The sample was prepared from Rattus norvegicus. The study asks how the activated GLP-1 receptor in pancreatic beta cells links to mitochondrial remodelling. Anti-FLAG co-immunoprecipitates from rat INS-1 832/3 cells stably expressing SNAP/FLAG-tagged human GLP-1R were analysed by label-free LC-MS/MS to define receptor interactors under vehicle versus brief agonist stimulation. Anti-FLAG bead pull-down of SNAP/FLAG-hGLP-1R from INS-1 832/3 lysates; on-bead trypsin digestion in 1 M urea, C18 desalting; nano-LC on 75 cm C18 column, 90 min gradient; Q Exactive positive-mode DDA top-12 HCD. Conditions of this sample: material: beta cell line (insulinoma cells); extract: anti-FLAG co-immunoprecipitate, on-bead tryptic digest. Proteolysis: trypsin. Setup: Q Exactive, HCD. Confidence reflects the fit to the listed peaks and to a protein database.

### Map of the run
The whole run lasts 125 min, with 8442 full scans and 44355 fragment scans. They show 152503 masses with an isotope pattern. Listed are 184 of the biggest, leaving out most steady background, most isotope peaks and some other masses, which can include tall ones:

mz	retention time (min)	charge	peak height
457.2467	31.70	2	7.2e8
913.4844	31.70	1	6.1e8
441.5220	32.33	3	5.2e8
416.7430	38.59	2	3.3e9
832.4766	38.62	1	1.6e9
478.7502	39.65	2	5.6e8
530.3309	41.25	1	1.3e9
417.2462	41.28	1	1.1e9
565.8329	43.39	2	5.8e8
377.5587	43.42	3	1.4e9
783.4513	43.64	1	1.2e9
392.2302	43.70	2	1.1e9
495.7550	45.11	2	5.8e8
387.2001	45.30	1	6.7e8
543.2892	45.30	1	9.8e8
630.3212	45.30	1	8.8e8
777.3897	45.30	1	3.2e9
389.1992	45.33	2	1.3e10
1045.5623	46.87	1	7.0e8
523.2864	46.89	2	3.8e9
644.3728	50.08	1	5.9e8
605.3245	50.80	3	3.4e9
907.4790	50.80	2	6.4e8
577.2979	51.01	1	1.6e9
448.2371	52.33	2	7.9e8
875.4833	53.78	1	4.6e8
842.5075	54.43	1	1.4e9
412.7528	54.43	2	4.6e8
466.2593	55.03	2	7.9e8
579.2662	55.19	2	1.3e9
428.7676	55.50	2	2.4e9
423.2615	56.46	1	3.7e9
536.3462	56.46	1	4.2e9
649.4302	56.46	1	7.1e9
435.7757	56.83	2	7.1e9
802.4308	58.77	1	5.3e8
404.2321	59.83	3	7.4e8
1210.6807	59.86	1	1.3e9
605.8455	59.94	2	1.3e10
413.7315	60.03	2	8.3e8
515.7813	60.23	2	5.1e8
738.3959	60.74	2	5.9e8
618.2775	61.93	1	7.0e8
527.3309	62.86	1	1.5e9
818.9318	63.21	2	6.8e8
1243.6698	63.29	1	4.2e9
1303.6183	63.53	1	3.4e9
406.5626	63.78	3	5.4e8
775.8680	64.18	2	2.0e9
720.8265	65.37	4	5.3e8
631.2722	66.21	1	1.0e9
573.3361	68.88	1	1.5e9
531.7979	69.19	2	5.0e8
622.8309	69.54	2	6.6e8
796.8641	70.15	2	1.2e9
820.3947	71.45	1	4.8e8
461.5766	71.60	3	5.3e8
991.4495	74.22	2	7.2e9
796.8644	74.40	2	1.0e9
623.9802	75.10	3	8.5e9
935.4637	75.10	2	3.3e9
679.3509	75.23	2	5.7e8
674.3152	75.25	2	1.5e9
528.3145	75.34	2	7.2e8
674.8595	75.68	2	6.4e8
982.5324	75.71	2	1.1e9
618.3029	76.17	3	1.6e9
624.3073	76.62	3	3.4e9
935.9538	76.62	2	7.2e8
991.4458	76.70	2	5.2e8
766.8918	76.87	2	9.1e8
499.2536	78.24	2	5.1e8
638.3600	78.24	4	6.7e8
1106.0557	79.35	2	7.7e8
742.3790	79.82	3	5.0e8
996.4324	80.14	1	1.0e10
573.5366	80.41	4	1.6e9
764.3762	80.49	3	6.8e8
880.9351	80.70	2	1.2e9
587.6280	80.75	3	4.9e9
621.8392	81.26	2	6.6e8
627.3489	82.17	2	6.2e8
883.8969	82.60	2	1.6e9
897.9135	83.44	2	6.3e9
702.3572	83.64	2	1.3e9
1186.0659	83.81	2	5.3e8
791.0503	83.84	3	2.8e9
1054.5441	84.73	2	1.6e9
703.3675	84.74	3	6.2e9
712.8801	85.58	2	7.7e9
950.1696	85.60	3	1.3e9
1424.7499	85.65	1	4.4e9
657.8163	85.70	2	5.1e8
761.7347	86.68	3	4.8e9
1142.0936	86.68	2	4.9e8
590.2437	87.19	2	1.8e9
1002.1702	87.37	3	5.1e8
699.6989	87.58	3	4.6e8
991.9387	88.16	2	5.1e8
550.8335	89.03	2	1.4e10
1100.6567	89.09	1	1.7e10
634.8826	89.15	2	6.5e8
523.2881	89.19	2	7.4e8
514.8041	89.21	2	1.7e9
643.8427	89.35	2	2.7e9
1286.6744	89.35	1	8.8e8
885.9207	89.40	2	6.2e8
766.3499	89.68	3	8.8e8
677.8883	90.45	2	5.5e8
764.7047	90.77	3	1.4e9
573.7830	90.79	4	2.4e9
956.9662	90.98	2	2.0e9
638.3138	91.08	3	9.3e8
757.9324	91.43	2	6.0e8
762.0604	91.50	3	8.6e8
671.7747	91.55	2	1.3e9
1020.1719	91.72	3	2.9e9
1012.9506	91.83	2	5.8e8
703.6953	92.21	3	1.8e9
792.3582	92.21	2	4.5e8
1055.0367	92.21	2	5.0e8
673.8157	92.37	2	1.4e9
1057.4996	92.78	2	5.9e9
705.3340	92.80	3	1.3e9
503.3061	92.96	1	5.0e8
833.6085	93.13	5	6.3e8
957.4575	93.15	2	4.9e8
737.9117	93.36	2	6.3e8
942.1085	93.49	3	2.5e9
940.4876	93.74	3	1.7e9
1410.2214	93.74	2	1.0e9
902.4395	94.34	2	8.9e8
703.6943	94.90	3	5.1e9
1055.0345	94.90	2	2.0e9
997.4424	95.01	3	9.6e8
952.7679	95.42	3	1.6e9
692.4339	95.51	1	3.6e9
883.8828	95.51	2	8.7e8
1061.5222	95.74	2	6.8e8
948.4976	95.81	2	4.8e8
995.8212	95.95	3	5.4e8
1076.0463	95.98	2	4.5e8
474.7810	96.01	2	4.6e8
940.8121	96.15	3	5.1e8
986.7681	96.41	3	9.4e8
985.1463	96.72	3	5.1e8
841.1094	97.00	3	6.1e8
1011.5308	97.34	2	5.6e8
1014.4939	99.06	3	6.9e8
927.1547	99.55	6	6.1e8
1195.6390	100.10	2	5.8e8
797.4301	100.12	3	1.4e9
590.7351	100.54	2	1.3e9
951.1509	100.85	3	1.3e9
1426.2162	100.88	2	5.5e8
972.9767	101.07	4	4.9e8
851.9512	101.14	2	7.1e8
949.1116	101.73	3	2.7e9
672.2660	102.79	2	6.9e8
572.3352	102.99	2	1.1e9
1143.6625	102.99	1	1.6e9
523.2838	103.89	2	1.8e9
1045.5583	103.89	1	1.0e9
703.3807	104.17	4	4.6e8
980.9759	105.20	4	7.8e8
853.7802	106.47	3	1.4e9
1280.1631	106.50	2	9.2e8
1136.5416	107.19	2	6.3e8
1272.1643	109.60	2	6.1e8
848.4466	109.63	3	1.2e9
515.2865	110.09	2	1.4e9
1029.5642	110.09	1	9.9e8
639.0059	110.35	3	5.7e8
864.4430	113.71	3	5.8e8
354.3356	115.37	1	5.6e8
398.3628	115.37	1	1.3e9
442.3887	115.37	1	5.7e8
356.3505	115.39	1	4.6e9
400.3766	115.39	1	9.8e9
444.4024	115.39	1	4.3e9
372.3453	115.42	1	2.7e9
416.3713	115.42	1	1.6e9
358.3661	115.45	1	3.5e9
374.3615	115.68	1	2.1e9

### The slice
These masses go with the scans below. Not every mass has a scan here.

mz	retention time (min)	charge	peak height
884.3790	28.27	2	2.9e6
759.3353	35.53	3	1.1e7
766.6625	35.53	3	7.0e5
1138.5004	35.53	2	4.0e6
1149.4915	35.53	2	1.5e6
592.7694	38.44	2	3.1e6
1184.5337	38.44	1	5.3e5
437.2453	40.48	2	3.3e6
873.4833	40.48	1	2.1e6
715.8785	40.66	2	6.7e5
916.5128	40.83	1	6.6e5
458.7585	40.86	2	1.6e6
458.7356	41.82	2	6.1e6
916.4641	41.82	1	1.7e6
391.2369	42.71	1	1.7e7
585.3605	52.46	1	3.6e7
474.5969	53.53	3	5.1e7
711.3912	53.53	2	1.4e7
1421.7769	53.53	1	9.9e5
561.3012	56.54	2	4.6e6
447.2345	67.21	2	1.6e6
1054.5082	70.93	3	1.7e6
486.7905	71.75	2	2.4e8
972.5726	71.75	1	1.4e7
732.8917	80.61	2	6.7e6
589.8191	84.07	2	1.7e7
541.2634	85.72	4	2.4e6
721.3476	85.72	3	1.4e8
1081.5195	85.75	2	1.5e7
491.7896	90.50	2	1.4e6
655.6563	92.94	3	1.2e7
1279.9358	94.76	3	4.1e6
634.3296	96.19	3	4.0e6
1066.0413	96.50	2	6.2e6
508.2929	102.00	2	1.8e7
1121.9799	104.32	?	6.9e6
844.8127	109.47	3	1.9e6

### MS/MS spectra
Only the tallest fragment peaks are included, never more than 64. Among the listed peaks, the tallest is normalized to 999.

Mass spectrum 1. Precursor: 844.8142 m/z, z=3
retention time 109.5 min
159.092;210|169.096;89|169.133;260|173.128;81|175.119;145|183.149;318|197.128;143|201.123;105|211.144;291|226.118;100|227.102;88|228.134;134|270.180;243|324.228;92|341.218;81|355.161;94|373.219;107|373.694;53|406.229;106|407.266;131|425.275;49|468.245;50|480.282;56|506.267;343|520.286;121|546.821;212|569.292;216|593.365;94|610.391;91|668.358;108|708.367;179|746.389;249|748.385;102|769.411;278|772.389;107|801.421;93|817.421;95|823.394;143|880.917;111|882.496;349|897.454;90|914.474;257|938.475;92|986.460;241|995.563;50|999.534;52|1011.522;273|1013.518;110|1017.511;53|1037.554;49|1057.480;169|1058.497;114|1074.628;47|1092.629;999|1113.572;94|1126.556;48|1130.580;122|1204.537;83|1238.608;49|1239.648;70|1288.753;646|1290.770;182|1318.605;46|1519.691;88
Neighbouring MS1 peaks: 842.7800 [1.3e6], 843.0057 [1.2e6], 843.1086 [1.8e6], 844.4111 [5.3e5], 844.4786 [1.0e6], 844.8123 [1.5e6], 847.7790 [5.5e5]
Proposed peptide: GVILNISSASGMLPVPLLTVYSATK picked at isotope +1
Match probability: 99%
Lower-ranked matches: nothing close
Annotation: b3+ 270.180, int PLL 324.228, int ILN 341.218, y4+ 406.229, int LPVP 407.266, int PLLT 425.275, b5-NH3+ 480.282, y10++ 546.821, y5+ 569.292, b6-NH3+ 593.365, b6+ 610.391, y6+ 668.358, y7+ 769.411, y8+ 882.496, y9+ 995.563, b11+ 999.534, y10-H2O+ 1074.628, y10+ 1092.629, b12-NH3+ 1113.572, b12+ 1130.580, y12+ 1288.753

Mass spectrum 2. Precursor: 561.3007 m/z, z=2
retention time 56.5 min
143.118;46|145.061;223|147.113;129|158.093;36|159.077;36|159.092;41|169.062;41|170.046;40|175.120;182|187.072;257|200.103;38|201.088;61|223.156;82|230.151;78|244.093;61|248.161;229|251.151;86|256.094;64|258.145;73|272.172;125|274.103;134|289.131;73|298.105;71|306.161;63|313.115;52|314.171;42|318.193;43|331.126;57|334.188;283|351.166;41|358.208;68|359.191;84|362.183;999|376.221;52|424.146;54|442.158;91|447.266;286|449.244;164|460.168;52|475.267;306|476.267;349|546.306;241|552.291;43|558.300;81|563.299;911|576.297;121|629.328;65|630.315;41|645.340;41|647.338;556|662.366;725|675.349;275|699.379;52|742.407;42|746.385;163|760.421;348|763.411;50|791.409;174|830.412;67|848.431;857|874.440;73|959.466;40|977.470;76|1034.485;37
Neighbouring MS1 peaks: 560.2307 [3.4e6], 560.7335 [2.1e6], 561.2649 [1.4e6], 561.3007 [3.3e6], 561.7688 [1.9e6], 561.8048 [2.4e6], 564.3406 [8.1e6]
Proposed peptide: [Gln->pyro-Glu]-QLHLAEAQTK
Match probability: 99%
Lower-ranked matches: nothing close
Annotation: y1+ 147.113, int AQ 200.103, int AE 201.088, int LH-CO 223.156, y2-H2O+ 230.151, y2+ 248.161, int LH 251.151, int LAE 314.171, a3+ 334.188, y3-H2O+ 358.208, y3-NH3+ 359.191, b3+ 362.183, y3+ 376.221, y8++ 449.244, b4+ 475.267, b5+ 546.306, y5+ 576.297, y6-H2O+ 629.328, y6-NH3+ 630.315, y6+ 647.338, b6+ 675.349, y7-H2O+ 742.407, b7+ 746.385, y7+ 760.421, b8+ 874.440

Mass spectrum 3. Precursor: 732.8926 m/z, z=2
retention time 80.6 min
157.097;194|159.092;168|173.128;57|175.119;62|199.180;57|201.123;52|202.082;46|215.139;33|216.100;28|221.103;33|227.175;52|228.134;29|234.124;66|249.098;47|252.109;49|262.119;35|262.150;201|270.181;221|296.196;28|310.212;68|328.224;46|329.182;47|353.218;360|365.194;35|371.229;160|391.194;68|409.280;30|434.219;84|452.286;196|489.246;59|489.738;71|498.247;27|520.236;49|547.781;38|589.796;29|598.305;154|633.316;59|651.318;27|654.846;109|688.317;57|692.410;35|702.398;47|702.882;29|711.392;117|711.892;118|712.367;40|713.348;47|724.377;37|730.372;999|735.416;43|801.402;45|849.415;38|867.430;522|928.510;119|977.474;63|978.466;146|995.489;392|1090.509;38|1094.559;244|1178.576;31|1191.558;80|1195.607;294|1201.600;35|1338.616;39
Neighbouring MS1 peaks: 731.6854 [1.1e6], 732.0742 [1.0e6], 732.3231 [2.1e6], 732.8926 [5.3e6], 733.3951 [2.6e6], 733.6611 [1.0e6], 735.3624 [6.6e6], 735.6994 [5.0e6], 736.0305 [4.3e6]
Proposed peptide: [Carbamyl]-LLTVQHPLEESR
Match probability: 90%
Lower-ranked matches: nothing close
Annotation: b1+ 157.097, int TV-CO 173.128, y1+ 175.119, int TV 201.123, int LT 215.139, int VQ 228.134, y2+ 262.150, b2+ 270.181, int TVQ 329.182, b3-H2O+ 353.218, int VQH 365.194, b3+ 371.229, y3+ 391.194, y7++ 434.219, b4-H2O+ 452.286, y8-H2O++ 489.246, y8-NH3++ 489.738, y8++ 498.247, y4+ 520.236, y9++ 547.781, y10-NH3++ 589.796, y10++ 598.305, y5+ 633.316, y11++ 654.846, y6-H2O+ 712.367, y6-NH3+ 713.348, p-NH3++ 724.377, y6+ 730.372, b6+ 735.416, y7-H2O+ 849.415, y7+ 867.430, y8-H2O+ 977.474, y8-NH3+ 978.466, y8+ 995.489, y9+ 1094.559, y10-NH3+ 1178.576, y10+ 1195.607

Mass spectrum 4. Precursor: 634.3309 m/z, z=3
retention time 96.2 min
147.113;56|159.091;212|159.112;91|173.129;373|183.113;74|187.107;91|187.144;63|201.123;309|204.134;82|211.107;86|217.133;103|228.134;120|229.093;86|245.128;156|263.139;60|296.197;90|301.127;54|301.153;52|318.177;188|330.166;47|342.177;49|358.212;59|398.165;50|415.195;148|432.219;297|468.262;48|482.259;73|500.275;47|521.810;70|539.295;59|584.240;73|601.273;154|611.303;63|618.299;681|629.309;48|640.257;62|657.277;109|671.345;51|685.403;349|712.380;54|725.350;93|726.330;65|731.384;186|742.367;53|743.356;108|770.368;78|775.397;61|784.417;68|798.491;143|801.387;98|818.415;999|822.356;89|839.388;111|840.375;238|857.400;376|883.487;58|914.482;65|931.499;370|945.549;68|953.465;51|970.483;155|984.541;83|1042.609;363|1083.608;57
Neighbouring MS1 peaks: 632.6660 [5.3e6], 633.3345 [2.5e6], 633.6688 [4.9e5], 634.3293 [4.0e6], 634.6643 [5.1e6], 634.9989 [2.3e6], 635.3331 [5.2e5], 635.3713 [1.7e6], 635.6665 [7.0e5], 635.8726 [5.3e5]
Proposed peptide: VTIDAENNLISIWNNGK
Match probability: 99%
Lower-ranked matches: nothing close
Annotation: y1+ 147.113, imm W 159.091, a2+ 173.129, b2-H2O+ 183.113, y2-NH3+ 187.107, b2+ 201.123, y2+ 204.134, int NL 228.134, int NN 229.093, b3-H2O+ 296.197, int WN 301.127, y3-NH3+ 301.153, y3+ 318.177, int TID 330.166, int NNL 342.177, y4-NH3+ 415.195, y4+ 432.219, b5-H2O+ 482.259, b5+ 500.275, y5-NH3+ 601.273, b6-H2O+ 611.303, y5+ 618.299, b6+ 629.309, b7-H2O+ 725.350, b7-NH3+ 726.330, y6+ 731.384, b7+ 743.356, y7-NH3+ 801.387, y7+ 818.415, b8-H2O+ 839.388, b8-NH3+ 840.375, b8+ 857.400, y8+ 931.499, b9-NH3+ 953.465, b9+ 970.483

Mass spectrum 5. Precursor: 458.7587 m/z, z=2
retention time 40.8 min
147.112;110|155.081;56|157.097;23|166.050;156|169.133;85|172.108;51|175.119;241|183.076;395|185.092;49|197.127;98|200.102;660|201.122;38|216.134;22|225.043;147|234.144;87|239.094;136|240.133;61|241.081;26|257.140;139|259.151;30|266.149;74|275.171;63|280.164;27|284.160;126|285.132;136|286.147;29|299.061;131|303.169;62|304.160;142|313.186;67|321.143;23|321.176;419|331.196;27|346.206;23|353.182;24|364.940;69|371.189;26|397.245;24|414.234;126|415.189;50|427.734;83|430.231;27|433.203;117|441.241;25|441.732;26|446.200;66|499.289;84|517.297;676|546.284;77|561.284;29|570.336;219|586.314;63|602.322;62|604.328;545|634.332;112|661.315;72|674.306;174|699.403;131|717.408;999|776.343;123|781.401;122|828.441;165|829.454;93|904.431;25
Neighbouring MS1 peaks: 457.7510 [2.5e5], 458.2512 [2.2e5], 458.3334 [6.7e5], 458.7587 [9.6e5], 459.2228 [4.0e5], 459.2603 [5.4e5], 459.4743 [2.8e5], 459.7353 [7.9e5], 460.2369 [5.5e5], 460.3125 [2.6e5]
Proposed peptide: AQLSPVSSK
Match probability: 99%
Lower-ranked matches: nothing close
Annotation: y1+ 147.112, int SP-CO 157.097, int PV-CO 169.133, a2+ 172.108, b2-NH3+ 183.076, int SP 185.092, int PV 197.127, b2+ 200.102, int LS 201.122, y2-H2O+ 216.134, y2+ 234.144, y5++ 259.151, int SPV-H2O 266.149, int SPV 284.160, y3-H2O+ 303.169, b3+ 313.186, y3+ 321.176, int SPVS 371.189, int LSPV 397.245, y8-H2O++ 414.234, y5-H2O+ 499.289, y5+ 517.297, y6-H2O+ 586.314, y6+ 604.328, y7-H2O+ 699.403, y7+ 717.408, y8-NH3+ 828.441

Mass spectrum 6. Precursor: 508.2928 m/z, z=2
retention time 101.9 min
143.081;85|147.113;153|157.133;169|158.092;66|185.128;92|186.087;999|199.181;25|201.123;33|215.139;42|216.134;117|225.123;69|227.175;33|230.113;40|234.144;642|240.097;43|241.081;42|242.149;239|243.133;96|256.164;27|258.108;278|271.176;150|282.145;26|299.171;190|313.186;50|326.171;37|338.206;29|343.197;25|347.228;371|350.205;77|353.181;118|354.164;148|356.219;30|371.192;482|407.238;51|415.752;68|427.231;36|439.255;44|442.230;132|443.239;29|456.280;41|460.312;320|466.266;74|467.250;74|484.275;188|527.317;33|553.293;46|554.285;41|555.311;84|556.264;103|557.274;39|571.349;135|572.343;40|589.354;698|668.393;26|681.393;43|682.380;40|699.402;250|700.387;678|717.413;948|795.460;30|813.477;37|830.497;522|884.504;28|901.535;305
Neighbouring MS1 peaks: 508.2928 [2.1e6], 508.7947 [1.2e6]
Proposed peptide: [Carbamyl]-AALQELLSK
Match probability: 85%
Lower-ranked matches: something else 15%
Annotation: y1+ 147.113, int AL-CO 157.133, a2+ 158.092, int AL 185.128, b2+ 186.087, int LL-CO 199.181, int LS 201.123, int EL-CO 215.139, y2-H2O+ 216.134, int EL-H2O 225.123, int LL 227.175, int QE-CO 230.113, y2+ 234.144, int QE-H2O 240.097, int LQ 242.149, int EL 243.133, int QE 258.108, a3+ 271.176, b3+ 299.171, int ALQ 313.186, int ELL-H2O 338.206, y3+ 347.228, y6-H2O++ 350.205, int LQE-H2O 353.181, int ELL 356.219, int LQE 371.192, y7-NH3++ 407.238, y7++ 415.752, b4+ 427.231, int ALQE 442.230, y4+ 460.312, int LQEL 484.275, y5-H2O+ 571.349, y5+ 589.354, y6-H2O+ 699.402, y6-NH3+ 700.387, y6+ 717.413, y7-NH3+ 813.477, y7+ 830.497, y8-NH3+ 884.504, y8+ 901.535

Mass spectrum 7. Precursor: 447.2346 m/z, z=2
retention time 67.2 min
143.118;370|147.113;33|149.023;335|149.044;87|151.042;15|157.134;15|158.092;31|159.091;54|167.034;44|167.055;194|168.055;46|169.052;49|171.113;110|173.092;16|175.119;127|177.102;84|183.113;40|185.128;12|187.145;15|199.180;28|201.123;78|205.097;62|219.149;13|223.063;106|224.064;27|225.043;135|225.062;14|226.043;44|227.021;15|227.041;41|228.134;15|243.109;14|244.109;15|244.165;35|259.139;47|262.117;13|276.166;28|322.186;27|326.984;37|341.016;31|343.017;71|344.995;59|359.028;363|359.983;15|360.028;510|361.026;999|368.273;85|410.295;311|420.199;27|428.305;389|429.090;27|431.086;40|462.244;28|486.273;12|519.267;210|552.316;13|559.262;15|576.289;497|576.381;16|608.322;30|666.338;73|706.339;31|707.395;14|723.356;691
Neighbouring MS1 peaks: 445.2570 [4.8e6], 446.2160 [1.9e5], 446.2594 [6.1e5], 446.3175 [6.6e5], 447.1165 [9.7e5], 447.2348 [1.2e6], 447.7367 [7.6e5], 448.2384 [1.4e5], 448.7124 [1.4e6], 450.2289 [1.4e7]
Proposed peptide: AVFGGWTR
Match probability: 95%
Lower-ranked matches: nothing close
Annotation: a2+ 143.118, y1-NH3+ 158.092, imm W 159.091, b2+ 171.113, y1+ 175.119, y2-NH3+ 259.139, int FGG 262.117, y2+ 276.166, y3+ 462.244, y4+ 519.267, y5-NH3+ 559.262, y5+ 576.289, y6+ 723.356

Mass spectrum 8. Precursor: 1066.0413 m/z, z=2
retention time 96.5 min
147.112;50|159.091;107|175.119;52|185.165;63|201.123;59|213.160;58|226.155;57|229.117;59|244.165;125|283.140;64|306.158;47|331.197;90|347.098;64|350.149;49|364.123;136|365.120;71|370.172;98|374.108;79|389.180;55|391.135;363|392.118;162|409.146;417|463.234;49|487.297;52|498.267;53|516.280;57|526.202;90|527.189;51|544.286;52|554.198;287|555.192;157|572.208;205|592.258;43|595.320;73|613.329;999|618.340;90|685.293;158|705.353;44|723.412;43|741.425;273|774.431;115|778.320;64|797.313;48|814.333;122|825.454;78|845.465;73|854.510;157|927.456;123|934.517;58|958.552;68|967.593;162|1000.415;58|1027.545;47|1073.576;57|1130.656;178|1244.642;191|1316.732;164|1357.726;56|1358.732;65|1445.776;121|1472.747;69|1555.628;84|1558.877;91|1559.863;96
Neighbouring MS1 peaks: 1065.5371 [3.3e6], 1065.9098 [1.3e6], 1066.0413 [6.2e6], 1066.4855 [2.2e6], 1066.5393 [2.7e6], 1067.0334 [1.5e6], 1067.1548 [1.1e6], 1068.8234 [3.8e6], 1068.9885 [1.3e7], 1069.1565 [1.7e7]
Proposed peptide: VIESTQ[Deamidated]DLGNDLAGVMALQR
Match probability: 60%
Lower-ranked matches: VIESTQDLGNDLAGVMALQR picked at isotope +1 25%; something else 15%
Either deamidation, or the instrument picked a heavier isotope.
Annotation (best match): y1+ 175.119, a2+ 185.165, b2+ 213.160, y4+ 487.297, y5+ 618.340, y7+ 774.431, y8+ 845.465, y9+ 958.552, y10+ 1073.576, y12+ 1244.642, y13+ 1357.726, y13+ M+1 1358.732, y14+ 1472.747

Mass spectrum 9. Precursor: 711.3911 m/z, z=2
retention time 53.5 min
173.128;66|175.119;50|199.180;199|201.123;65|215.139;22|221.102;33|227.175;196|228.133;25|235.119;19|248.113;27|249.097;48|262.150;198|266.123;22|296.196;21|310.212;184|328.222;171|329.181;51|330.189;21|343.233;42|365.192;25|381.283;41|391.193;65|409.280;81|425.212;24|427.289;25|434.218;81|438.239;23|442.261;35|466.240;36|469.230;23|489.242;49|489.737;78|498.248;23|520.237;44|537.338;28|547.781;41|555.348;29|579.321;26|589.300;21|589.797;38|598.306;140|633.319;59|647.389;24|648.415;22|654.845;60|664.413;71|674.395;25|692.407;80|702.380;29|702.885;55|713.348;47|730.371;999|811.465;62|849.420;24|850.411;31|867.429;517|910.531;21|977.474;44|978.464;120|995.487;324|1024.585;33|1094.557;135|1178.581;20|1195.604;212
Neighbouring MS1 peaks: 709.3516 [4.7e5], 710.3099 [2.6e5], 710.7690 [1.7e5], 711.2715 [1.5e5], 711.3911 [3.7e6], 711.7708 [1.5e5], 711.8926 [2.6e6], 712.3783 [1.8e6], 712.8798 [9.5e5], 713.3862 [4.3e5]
Relative to scan 3, this peptide measures about 43.00 Da lighter. Shared peaks include that scan's y7++, y8+, y8++, y9+, y9++, y10+, y10++ and y11++. Shifted by that mass: scan 3's b2+ to 227.175, b3+ to 328.222, b6+ to 692.407.
Proposed peptide: LLTVQHPLEESR
Match probability: 99%
Lower-ranked matches: nothing close
Annotation: int TV-CO 173.128, y1+ 175.119, a2+ 199.180, int TV 201.123, int LT 215.139, b2+ 227.175, int VQ 228.133, int HP 235.119, y2+ 262.150, int QH 266.123, b3-H2O+ 310.212, b3+ 328.222, int TVQ 329.181, int VQH 365.192, y3+ 391.193, b4-H2O+ 409.280, y7-H2O++ 425.212, b4+ 427.289, y7++ 434.218, int LTVQ 442.261, int TVQH 466.240, int PLEE 469.230, y8-H2O++ 489.242, y8-NH3++ 489.737, y8++ 498.248, y4+ 520.237, b5-H2O+ 537.338, y9++ 547.781, b5+ 555.348, y10-H2O++ 589.300, y10-NH3++ 589.797, y10++ 598.306, y5+ 633.319, y11++ 654.845, a6+ 664.413, b6-H2O+ 674.395, b6+ 692.407, p-H2O++ 702.380, y6-NH3+ 713.348, y6+ 730.371, y7-H2O+ 849.420, y7-NH3+ 850.411, y7+ 867.429, y8-H2O+ 977.474, y8-NH3+ 978.464, y8+ 995.487, y9+ 1094.557, y10-NH3+ 1178.581, y10+ 1195.604

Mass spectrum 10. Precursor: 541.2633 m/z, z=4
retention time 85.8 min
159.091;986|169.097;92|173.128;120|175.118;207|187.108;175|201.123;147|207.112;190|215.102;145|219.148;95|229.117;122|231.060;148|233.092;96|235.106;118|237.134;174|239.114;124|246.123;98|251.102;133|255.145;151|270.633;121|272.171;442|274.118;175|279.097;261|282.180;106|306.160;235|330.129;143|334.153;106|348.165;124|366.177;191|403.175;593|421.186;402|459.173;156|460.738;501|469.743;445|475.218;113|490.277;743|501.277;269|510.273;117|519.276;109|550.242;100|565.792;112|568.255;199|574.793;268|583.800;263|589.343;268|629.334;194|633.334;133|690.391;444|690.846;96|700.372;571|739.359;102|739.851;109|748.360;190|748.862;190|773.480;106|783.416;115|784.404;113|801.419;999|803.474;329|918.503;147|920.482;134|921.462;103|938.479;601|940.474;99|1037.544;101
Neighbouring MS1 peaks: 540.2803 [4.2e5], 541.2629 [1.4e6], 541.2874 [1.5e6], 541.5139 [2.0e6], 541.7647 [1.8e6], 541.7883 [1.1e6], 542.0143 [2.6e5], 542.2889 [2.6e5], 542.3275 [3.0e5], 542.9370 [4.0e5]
Proposed peptide: FSWFVDDVEVHTAQTQPR
Match probability: 99%
Lower-ranked matches: nothing close
Annotation: imm W 159.091, y1+ 175.118, int VD-CO 187.108, int VE-CO 201.123, a2+ 207.112, int VD 215.102, int VE 229.117, int DD 231.060, b2+ 235.106, int VH 237.134, int HT 239.114, int SW-CO 246.123, y2-NH3+ 255.145, y2+ 272.171, int SW 274.118, int WF-CO 306.160, int VDD 330.129, int WF 334.153, int EVH-H2O 348.165, int EVH 366.177, b3-H2O+ 403.175, b3+ 421.186, int DDVE 459.173, y8-H2O++ 460.738, y8++ 469.743, y4+ 501.277, y9-H2O++ 510.273, y9++ 519.276, b4-H2O+ 550.242, b4+ 568.255, y10-H2O++ 574.793, y10++ 583.800, y5+ 629.334, y11++ 633.334, y12++ 690.846, y6+ 700.372, y13-H2O++ 739.359, y13-NH3++ 739.851, y13++ 748.360, y13++ M+1 748.862, y7-H2O+ 783.416, y7+ 801.419, y8+ 938.479, y9+ 1037.544

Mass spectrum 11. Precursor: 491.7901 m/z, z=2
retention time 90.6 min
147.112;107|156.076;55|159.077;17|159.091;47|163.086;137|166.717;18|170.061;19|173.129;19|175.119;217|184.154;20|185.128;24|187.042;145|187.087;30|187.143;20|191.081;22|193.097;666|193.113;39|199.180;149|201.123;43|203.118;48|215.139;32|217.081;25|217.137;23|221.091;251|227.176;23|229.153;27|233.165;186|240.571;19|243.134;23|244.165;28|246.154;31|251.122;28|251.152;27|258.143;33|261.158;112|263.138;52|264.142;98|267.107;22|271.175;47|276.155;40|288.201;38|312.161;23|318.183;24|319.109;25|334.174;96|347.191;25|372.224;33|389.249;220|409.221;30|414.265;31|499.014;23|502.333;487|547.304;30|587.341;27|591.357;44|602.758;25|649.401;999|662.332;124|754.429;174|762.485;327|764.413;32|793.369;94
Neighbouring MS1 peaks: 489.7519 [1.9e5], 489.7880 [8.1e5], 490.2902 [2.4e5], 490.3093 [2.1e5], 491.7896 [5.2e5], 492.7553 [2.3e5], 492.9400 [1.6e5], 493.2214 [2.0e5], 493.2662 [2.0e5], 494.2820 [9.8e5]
Proposed peptide: GYIFLTLR
Match probability: 99%
Lower-ranked matches: nothing close
Annotation: y1+ 175.119, int LT-CO 187.143, a2+ 193.097, int LT 215.139, b2+ 221.091, int IF-CO 233.165, int IF 261.158, y2-NH3+ 271.175, y2+ 288.201, b3+ 334.174, y3-NH3+ 372.224, y3+ 389.249, y4+ 502.333, y5+ 649.401, y6+ 762.485

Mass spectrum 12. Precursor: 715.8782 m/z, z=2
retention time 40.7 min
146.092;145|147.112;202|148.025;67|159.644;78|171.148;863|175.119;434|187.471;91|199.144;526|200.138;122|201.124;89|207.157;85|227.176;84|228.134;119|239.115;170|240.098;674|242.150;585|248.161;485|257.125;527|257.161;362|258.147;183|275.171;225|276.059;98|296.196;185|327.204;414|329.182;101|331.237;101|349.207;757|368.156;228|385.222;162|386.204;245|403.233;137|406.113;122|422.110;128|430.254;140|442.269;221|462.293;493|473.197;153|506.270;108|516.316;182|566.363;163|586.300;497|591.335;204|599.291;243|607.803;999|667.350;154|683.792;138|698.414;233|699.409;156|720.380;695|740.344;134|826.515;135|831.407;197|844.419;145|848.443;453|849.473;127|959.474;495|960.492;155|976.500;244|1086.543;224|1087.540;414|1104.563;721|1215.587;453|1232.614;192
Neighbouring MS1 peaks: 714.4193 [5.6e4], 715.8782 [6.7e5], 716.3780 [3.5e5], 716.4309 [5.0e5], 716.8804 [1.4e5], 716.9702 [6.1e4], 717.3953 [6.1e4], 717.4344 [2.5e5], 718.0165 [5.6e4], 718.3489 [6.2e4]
Proposed peptide: VVQQQQEEITTK
Match probability: 99%
Lower-ranked matches: nothing close
Annotation: y1+ 147.112, a2+ 171.148, b2+ 199.144, int VQ-CO 200.138, int VQ 228.134, y2+ 248.161, int QQ 257.125, b3+ 327.204, y3+ 349.207, y4+ 462.293, y5+ 591.335, y10-H2O++ 607.803, y6+ 720.380, y7-NH3+ 831.407, y7+ 848.443, y8-NH3+ 959.474, y8+ 976.500, y9-H2O+ 1086.543, y9+ 1104.563, y10-NH3+ 1215.587, y10+ 1232.614

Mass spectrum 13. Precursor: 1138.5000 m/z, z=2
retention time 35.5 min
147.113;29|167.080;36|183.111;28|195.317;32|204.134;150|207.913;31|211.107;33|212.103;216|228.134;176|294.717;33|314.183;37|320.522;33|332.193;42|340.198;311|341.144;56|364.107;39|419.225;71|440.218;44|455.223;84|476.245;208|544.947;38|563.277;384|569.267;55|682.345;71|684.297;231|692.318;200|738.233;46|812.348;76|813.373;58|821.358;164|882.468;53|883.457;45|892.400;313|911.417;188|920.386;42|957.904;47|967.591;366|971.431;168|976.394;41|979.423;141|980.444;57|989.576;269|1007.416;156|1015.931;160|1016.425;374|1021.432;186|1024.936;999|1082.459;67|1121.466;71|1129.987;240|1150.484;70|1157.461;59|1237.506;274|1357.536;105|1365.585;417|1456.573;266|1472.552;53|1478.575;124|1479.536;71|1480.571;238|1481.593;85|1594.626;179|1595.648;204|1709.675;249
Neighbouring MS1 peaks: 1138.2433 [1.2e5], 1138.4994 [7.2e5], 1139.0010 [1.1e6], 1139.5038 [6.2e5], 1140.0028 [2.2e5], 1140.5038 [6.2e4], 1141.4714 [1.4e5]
Proposed peptide: LNPNKDNDGASEEAEESGSQGK
Match probability: 99%
Lower-ranked matches: nothing close
Annotation: y1+ 147.113, y2+ 204.134, b2-NH3+ 211.107, int NP 212.103, b2+ 228.134, y3-H2O+ 314.183, y3+ 332.193, int PNK 340.198, y4+ 419.225, int PNKD 455.223, y5+ 476.245, y6+ 563.277, int PNKDN 569.267, b6+ 682.345, b13-NH3++ 684.297, y7+ 692.318, y8+ 821.358, y9+ 892.400, b8+ 911.417, b18-H2O++ 920.386, y19++ 976.394, y20-H2O++ 1015.931, y20-NH3++ 1016.425, y10+ 1021.432, y20++ 1024.936, p-NH3++ 1129.987, y11+ 1150.484, y12+ 1237.506, y14+ 1365.585, y16+ 1594.626, y17+ 1709.675

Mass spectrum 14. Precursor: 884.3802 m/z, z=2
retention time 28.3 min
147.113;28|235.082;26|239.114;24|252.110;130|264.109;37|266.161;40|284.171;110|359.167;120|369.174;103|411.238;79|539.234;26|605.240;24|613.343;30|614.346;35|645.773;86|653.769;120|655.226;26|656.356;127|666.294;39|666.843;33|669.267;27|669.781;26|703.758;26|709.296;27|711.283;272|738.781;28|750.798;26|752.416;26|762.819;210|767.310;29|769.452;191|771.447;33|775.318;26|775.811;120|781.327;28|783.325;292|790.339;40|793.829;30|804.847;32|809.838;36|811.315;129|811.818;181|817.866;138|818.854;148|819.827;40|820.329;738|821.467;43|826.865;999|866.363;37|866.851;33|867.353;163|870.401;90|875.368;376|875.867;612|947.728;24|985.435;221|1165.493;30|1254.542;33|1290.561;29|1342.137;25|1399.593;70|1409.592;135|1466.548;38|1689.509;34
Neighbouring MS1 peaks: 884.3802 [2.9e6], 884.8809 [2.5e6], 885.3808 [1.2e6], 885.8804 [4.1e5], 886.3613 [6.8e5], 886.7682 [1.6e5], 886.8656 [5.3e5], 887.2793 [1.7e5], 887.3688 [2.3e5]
Proposed peptide: DSRPSQAAGDNQGDEAK + a sodium ion in place of a proton (+21.982 Da) (site open)
Match probability: 40%
Lower-ranked matches: something else 60%
Annotation: y1+ 147.113, b3+ 359.167, y3+ 369.174, b15++ 775.811, y7+ 783.325, b16++ 811.315, b16++ M+1 811.818, y16-H2O++ 817.866, y16++ 826.865, b9+ 870.401, p-H2O++ 875.368, p-NH3++ 875.867, b10+ 985.435, b14+ 1399.593, y14+ 1409.592

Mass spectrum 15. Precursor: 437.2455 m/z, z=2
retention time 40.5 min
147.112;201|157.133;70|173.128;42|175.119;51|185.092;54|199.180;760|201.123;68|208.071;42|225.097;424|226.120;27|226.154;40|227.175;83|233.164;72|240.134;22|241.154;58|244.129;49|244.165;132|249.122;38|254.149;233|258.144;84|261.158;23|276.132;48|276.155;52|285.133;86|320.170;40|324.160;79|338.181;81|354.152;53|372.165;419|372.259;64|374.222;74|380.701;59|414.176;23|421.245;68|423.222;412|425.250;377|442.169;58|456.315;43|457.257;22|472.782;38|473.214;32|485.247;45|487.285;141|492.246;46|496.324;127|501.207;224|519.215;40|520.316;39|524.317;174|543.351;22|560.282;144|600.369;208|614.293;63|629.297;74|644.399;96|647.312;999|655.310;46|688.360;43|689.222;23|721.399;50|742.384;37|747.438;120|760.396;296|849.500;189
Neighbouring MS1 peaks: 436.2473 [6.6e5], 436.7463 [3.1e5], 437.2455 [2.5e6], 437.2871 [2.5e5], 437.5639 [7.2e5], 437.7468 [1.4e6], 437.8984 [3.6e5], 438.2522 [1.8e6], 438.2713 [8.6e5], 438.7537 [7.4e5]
Proposed peptide: LISHFEK
Match probability: 99%
Lower-ranked matches: nothing close
Annotation: y1+ 147.112, int IS-CO 173.128, a2+ 199.180, int IS 201.123, int SH 225.097, b2+ 227.175, y2-H2O+ 258.144, y2+ 276.155, int HF 285.133, int ISH-H2O 320.170, y5++ 324.160, int ISH 338.181, int SHF-H2O 354.152, int SHF 372.165, y6++ 380.701, int HFE 414.176, y3+ 423.222, int ISHF 485.247, int SHFE 501.207, y4+ 560.282, y5-H2O+ 629.297, y5+ 647.312, y6-H2O+ 742.384, y6+ 760.396

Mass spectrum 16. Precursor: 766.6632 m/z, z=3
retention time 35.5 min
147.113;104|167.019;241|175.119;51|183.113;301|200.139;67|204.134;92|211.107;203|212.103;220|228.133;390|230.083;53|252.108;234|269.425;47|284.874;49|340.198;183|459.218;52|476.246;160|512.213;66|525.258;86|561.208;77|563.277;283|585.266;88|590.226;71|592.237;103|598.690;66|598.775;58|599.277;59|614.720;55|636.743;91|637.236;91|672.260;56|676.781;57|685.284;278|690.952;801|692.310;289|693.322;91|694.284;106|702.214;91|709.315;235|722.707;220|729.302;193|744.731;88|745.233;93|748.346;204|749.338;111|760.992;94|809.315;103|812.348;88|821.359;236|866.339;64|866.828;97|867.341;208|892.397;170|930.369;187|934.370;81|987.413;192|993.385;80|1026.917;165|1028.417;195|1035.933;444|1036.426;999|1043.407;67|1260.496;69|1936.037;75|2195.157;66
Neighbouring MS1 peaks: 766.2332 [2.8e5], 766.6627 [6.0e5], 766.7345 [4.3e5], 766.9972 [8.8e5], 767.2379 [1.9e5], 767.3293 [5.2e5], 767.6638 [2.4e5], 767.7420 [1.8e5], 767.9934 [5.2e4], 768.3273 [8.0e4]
Compared with scan 13, the neutral mass is about 21.98 Da heavier. Shared peaks include that scan's b2+, y1+, y2+, y5+, y6+, y7+, y8+ and y9+. Shifted by that mass, divided by the ion's charge: scan 13's y10+ to 1043.407, y20++ to 1035.933.
Proposed peptide: LNPNKDNDGASEEAEESGSQGK with a sodium ion in place of a proton (+21.982 Da); the site is not settled
Match probability: 90%
Lower-ranked matches: nothing close
Annotation: y1+ 147.113, a2+ 200.139, y2+ 204.134, b2-NH3+ 211.107, b2+ 228.133, int PNK 340.198, y5-NH3+ 459.218, y5+ 476.246, y6+ 563.277, y14-H2O++ 685.284, y20+++ 690.952, y7+ 692.310, y14++ 694.284, p-NH3+++ 760.992, y8+ 821.359, y17++ 866.339, y9+ 892.397, y18++ 930.369, y19++ 987.413, y20-H2O++ 1026.917, y20++ 1035.933, y20++ M+1 1036.426, y10+ 1043.407

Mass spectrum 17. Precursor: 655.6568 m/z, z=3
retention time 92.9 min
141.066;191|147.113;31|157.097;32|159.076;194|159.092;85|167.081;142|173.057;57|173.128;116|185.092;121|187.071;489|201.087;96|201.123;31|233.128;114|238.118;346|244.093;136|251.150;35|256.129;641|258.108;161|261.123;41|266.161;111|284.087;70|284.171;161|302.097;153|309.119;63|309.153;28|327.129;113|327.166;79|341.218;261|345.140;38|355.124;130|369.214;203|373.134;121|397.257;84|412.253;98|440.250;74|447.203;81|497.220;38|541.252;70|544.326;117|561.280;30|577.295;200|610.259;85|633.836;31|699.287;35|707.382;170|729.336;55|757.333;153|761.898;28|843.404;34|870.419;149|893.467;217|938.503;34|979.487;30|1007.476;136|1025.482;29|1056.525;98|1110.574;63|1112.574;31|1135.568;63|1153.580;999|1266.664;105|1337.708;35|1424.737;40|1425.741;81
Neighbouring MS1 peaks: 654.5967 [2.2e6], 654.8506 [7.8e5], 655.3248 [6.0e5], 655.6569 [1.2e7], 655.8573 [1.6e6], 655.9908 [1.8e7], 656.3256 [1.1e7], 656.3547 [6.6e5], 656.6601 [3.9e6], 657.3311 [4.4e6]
Proposed peptide: ADGEAPSALPYWYFLHK
Match probability: 99%
Lower-ranked matches: nothing close
Annotation: y1+ 147.113, int PS-CO 157.097, a2+ 159.076, imm W 159.092, int PS-H2O 167.081, int DG 173.057, int PS 185.092, b2+ 187.071, int EA 201.087, int PY-CO 233.128, int APS-H2O 238.118, b3+ 244.093, int LH 251.150, int APS 256.129, int GEA 258.108, int PY 261.123, y2-H2O+ 266.161, int DGE-H2O 284.087, y2+ 284.171, int DGE 302.097, int APSA 327.166, a4+ 345.140, b4-H2O+ 355.124, int PSAL 369.214, b4+ 373.134, y3+ 397.257, int PYW 447.203, int WYF 497.220, y4+ 544.326, int YFLH 561.280, y8++ 577.295, y9++ 633.836, b8+ 699.287, y5+ 707.382, int PYWYF 757.333, int PYWYFL 870.419, y6+ 893.467, y7+ 1056.525, y8+ 1153.580, y9+ 1266.664, y10+ 1337.708, y11+ 1424.737

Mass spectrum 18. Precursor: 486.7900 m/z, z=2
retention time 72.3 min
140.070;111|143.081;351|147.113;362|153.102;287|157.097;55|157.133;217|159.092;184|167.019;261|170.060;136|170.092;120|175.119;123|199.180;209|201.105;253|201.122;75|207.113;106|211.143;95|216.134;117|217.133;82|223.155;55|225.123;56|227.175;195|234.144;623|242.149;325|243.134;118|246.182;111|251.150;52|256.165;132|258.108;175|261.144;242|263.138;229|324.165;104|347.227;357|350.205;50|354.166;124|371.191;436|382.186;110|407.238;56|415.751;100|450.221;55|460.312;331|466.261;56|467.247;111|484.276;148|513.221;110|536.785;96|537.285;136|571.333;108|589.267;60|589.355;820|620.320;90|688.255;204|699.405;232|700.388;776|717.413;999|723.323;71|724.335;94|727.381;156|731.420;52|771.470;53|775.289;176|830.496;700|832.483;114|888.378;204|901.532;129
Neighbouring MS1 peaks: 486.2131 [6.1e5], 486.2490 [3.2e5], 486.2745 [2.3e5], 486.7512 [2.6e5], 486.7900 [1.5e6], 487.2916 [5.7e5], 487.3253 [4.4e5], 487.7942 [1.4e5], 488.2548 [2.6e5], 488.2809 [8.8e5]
Against scan 6, the neutral mass is about 43.01 Da lighter. Recurring here: scan 6's y2+, y3+, y4+, y5+, y6+, y7+, y7++ and y8+. Moved by the same mass: scan 6's b2+ to 143.081, b3+ to 256.165.
Proposed peptide: AALQELLSK
Match probability: 99%
Lower-ranked matches: nothing close
Annotation: b2+ 143.081, y1+ 147.113, int LL-CO 199.180, int LS 201.122, y2-H2O+ 216.134, int EL-H2O 225.123, int LL 227.175, y2+ 234.144, int LQ 242.149, int EL 243.134, b3+ 256.165, int QE 258.108, y3+ 347.227, y6-H2O++ 350.205, int LQE 371.191, y7-NH3++ 407.238, y7++ 415.751, y4+ 460.312, int LQEL 484.276, y5+ 589.355, y6-H2O+ 699.405, y6-NH3+ 700.388, y6+ 717.413, y7+ 830.496, y8+ 901.532

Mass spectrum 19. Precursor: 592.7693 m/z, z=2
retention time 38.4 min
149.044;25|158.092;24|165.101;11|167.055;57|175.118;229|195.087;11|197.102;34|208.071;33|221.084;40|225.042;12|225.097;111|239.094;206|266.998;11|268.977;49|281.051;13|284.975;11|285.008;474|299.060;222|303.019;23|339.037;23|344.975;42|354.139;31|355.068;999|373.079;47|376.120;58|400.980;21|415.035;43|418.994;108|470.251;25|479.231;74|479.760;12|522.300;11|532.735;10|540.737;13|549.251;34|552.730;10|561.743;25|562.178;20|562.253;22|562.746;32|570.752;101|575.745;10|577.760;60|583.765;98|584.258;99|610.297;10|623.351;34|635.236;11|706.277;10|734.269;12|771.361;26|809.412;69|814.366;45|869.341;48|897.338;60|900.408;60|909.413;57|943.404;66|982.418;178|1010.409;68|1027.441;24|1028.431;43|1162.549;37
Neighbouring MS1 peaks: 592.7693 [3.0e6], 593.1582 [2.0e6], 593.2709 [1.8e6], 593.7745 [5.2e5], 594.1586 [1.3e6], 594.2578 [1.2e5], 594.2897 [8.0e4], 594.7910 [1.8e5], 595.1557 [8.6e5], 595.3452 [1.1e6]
Proposed peptide: SHEGETAYIR + a sodium ion in place of a proton (+21.982 Da) (site open)
Match probability: 90%
Lower-ranked matches: nothing close
Annotation: y1-NH3+ 158.092, y1+ 175.118, a2+ 197.102, b2+ 225.097, b3+ 376.120, y4+ 522.300, y9-NH3++ 540.737, y9++ 549.251, b5+ 562.178, p-H2O++ 583.765, p-NH3++ 584.258, y5+ 623.351, a7+ 706.277, b7+ 734.269, y7+ 809.412, a8+ 869.341, b8+ 897.338, y8-NH3+ 943.404, a9+ 982.418, b9+ 1010.409

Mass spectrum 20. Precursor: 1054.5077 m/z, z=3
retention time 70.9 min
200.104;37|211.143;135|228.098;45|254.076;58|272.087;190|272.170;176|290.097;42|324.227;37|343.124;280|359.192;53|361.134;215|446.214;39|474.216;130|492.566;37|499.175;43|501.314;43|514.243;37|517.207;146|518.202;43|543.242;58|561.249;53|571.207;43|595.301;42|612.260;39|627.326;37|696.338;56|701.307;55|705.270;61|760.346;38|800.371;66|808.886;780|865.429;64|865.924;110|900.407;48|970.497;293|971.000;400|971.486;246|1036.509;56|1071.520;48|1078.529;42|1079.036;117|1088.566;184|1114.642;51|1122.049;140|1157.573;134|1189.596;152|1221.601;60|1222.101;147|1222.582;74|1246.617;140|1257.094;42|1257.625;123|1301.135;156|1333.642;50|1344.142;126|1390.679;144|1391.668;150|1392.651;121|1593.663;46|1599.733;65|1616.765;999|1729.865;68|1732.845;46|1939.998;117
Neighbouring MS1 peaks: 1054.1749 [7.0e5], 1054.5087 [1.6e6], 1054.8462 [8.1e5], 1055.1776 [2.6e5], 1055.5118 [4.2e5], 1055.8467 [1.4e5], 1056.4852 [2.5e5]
Proposed peptide: DSSALSSAQASSEPLLPEGSGPSSSQMATKPR picked at isotope +1
Match probability: 99%
Lower-ranked matches: nothing close
Annotation: int AQ 200.104, int PL 211.143, b3-H2O+ 272.087, y2+ 272.170, b3+ 290.097, int PLL 324.227, b4-H2O+ 343.124, int SSAL 359.192, b4+ 361.134, b5+ 474.216, y4+ 501.314, b6-H2O+ 543.242, b6+ 561.249, y11++ 595.301, b8-H2O+ 701.307, y16-NH3++ 800.371, y16++ 808.886, y17++ 865.429, y17++ M+1 865.924, b10-H2O+ 900.407, y19++ 970.497, y19++ M+1 971.000, y21++ 1078.529, y21++ M+1 1079.036, y22++ 1122.049, y23++ 1157.573, y11+ 1189.596, y24++ 1221.601, y24++ M+1 1222.101, y12+ 1246.617, y13+ 1333.642, y27++ 1344.142, y14+ 1390.679, y28-H2O++ 1391.668, y16-NH3+ 1599.733, y16+ 1616.765, y17+ 1729.865, y19+ 1939.998

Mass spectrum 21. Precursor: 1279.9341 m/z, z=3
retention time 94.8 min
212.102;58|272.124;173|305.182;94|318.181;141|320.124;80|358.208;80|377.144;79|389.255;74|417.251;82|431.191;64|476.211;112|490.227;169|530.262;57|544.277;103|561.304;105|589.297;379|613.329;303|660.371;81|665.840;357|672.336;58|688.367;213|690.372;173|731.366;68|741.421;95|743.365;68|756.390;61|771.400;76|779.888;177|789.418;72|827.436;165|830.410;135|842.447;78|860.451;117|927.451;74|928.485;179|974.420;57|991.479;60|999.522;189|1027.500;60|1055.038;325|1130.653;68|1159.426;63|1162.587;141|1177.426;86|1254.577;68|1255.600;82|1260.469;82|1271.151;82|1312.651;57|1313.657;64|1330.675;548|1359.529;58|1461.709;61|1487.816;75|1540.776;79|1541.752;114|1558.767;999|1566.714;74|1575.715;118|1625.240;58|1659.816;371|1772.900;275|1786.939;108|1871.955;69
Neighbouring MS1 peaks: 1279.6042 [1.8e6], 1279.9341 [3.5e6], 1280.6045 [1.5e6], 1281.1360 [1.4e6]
Proposed peptide: VGDFGLVTAMDQ[Deamidated]DEEEQTVLTPMPAYATHTGQVGTK
Match probability: 45%
Lower-ranked matches: VGDFGLVTAMDQDEEEQ[Deamidated]TVLTPMPAYATHTGQVGTK 45%
The peaks do not settle the modification site.
Annotation (best match): b3+ 272.124, y3+ 305.182, int FGL 318.181, int GDF 320.124, int GDFG 377.144, int FGLV 417.251, b5+ 476.211, a6+ 561.304, b6+ 589.297, a7+ 660.371, y13++ 665.840, b7+ 688.367, y7+ 690.372, y14++ 731.366, b8-H2O+ 771.400, y15++ 779.888, b8+ 789.418, y8+ 827.436, y16++ 830.410, b9-H2O+ 842.447, b9+ 860.451, y9+ 928.485, y10+ 999.522, y11+ 1162.587, y13-NH3+ 1313.657, y13+ 1330.675, y14+ 1461.709, y15-NH3+ 1541.752, y15+ 1558.767, y29-H2O++ 1566.714, y29++ 1575.715, b30++ 1625.240, y16+ 1659.816, y17+ 1772.900, y18+ 1871.955

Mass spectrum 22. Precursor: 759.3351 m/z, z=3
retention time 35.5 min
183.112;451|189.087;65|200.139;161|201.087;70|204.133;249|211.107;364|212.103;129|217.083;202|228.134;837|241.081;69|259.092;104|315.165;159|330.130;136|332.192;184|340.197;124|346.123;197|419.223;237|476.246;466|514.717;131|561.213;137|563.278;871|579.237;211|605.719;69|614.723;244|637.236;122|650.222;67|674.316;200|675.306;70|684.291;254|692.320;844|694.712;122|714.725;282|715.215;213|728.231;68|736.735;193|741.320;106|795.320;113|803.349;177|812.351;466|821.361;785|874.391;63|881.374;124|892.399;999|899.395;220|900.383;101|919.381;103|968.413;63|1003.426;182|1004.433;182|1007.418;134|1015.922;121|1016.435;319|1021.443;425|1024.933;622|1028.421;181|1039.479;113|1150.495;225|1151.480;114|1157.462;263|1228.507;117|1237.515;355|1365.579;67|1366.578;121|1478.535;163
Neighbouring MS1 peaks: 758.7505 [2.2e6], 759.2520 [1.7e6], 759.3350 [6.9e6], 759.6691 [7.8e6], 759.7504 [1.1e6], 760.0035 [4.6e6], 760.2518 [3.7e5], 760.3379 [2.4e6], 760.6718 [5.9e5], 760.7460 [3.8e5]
Same neutral mass as scan 13, in a different charge state and at about the same time. The peaks in common include that scan's y6+, y7+, y8+, y9+, y10+, y12+, y14+ and y20++.
Proposed peptide: LNPNKDNDGASEEAEESGSQGK
Match probability: 99%
Lower-ranked matches: nothing close
Annotation: int SE-CO 189.087, a2+ 200.139, int EA 201.087, y2+ 204.133, b2-NH3+ 211.107, int NP 212.103, int SE 217.083, b2+ 228.134, int EE-H2O 241.081, int EE 259.092, y3-NH3+ 315.165, int EEA 330.130, y3+ 332.192, int PNK 340.197, int SEE 346.123, y4+ 419.223, y5+ 476.246, y6+ 563.278, b13-NH3++ 684.291, y7+ 692.320, y8-H2O+ 803.349, y8+ 821.361, y9-H2O+ 874.391, y9+ 892.399, y18++ 919.381, y10-H2O+ 1003.426, y10-H2O+ M+1 1004.433, y20-H2O++ 1015.922, y10+ 1021.443, y20++ 1024.933, b20-NH3++ 1028.421, b10+ 1039.479, y12+ 1237.515, y14+ 1365.579, b13-H2O+ 1366.578

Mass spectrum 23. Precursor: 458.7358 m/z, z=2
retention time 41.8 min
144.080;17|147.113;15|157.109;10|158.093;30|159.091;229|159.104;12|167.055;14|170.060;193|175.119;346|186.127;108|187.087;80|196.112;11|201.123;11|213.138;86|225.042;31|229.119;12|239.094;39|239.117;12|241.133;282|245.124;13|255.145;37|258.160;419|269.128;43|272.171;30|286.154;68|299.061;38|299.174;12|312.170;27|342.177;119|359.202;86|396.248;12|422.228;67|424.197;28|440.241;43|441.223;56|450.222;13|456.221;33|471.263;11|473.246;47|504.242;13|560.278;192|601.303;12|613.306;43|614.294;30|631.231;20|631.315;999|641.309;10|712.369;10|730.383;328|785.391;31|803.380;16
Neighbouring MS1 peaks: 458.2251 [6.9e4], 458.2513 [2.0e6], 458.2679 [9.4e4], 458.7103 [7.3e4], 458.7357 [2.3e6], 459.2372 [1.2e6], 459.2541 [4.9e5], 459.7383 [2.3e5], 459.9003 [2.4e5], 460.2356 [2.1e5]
Proposed peptide: RQ[Deamidated]AQQER
Match probability: 85%
Lower-ranked matches: something else 15%
Annotation: y1-H2O+ 157.109, y1-NH3+ 158.093, y1+ 175.119, b2+ 286.154, p-NH3++ 450.222, y4+ 560.278, b5+ 613.306, y5-NH3+ 614.294, y5+ 631.315

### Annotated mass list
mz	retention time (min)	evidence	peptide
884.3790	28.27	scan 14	DSRPSQAAGDNQGDEAK, carrying a sodium ion in place of a proton (+21.982 Da) at an undetermined site (only a guess)
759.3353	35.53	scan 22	LNPNKDNDGASEEAEESGSQGK
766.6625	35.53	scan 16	LNPNKDNDGASEEAEESGSQGK with a sodium ion in place of a proton (+21.982 Da) (unlocalised)
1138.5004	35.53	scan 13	LNPNKDNDGASEEAEESGSQGK
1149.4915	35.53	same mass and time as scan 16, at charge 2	LNPNKDNDGASEEAEESGSQGK with a sodium ion in place of a proton (+21.982 Da) (unlocalised)
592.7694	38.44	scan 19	SHEGETAYIR with a sodium ion in place of a proton (+21.982 Da); the site is not settled
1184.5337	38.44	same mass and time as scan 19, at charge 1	SHEGETAYIR and a sodium ion in place of a proton (+21.982 Da), position not fixed by the fragments
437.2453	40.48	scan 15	LISHFEK
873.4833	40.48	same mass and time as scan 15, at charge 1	LISHFEK
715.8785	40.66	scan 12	VVQQQQEEITTK
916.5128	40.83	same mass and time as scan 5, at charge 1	AQLSPVSSK
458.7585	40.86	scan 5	AQLSPVSSK
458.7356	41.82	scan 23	RQ[Deamidated]AQQER
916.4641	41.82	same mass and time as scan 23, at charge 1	RQ[Deamidated]AQQER
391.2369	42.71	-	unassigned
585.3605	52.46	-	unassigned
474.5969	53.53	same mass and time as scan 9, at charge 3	LLTVQHPLEESR
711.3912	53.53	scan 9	LLTVQHPLEESR
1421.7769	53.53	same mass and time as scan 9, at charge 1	LLTVQHPLEESR
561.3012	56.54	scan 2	[Gln->pyro-Glu]-QLHLAEAQTK
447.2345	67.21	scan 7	AVFGGWTR
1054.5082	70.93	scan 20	DSSALSSAQASSEPLLPEGSGPSSSQMATKPR picked at isotope +1
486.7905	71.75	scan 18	AALQELLSK
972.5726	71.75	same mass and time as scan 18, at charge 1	AALQELLSK
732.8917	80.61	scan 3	[Carbamyl]-LLTVQHPLEESR
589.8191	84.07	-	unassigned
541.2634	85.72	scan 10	FSWFVDDVEVHTAQTQPR
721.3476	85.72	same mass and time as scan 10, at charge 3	FSWFVDDVEVHTAQTQPR
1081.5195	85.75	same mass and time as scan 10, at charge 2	FSWFVDDVEVHTAQTQPR
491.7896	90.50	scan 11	GYIFLTLR
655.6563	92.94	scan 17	ADGEAPSALPYWYFLHK
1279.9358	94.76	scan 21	VGDFGLVTAMDQ[Deamidated]DEEEQTVLTPMPAYATHTGQVGTK (site uncertain)
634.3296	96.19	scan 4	VTIDAENNLISIWNNGK
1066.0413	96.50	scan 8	VIESTQ[Deamidated]DLGNDLAGVMALQR (uncertain)
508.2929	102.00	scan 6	[Carbamyl]-AALQELLSK
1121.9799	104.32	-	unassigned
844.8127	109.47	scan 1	GVILNISSASGMLPVPLLTVYSATK picked at isotope +1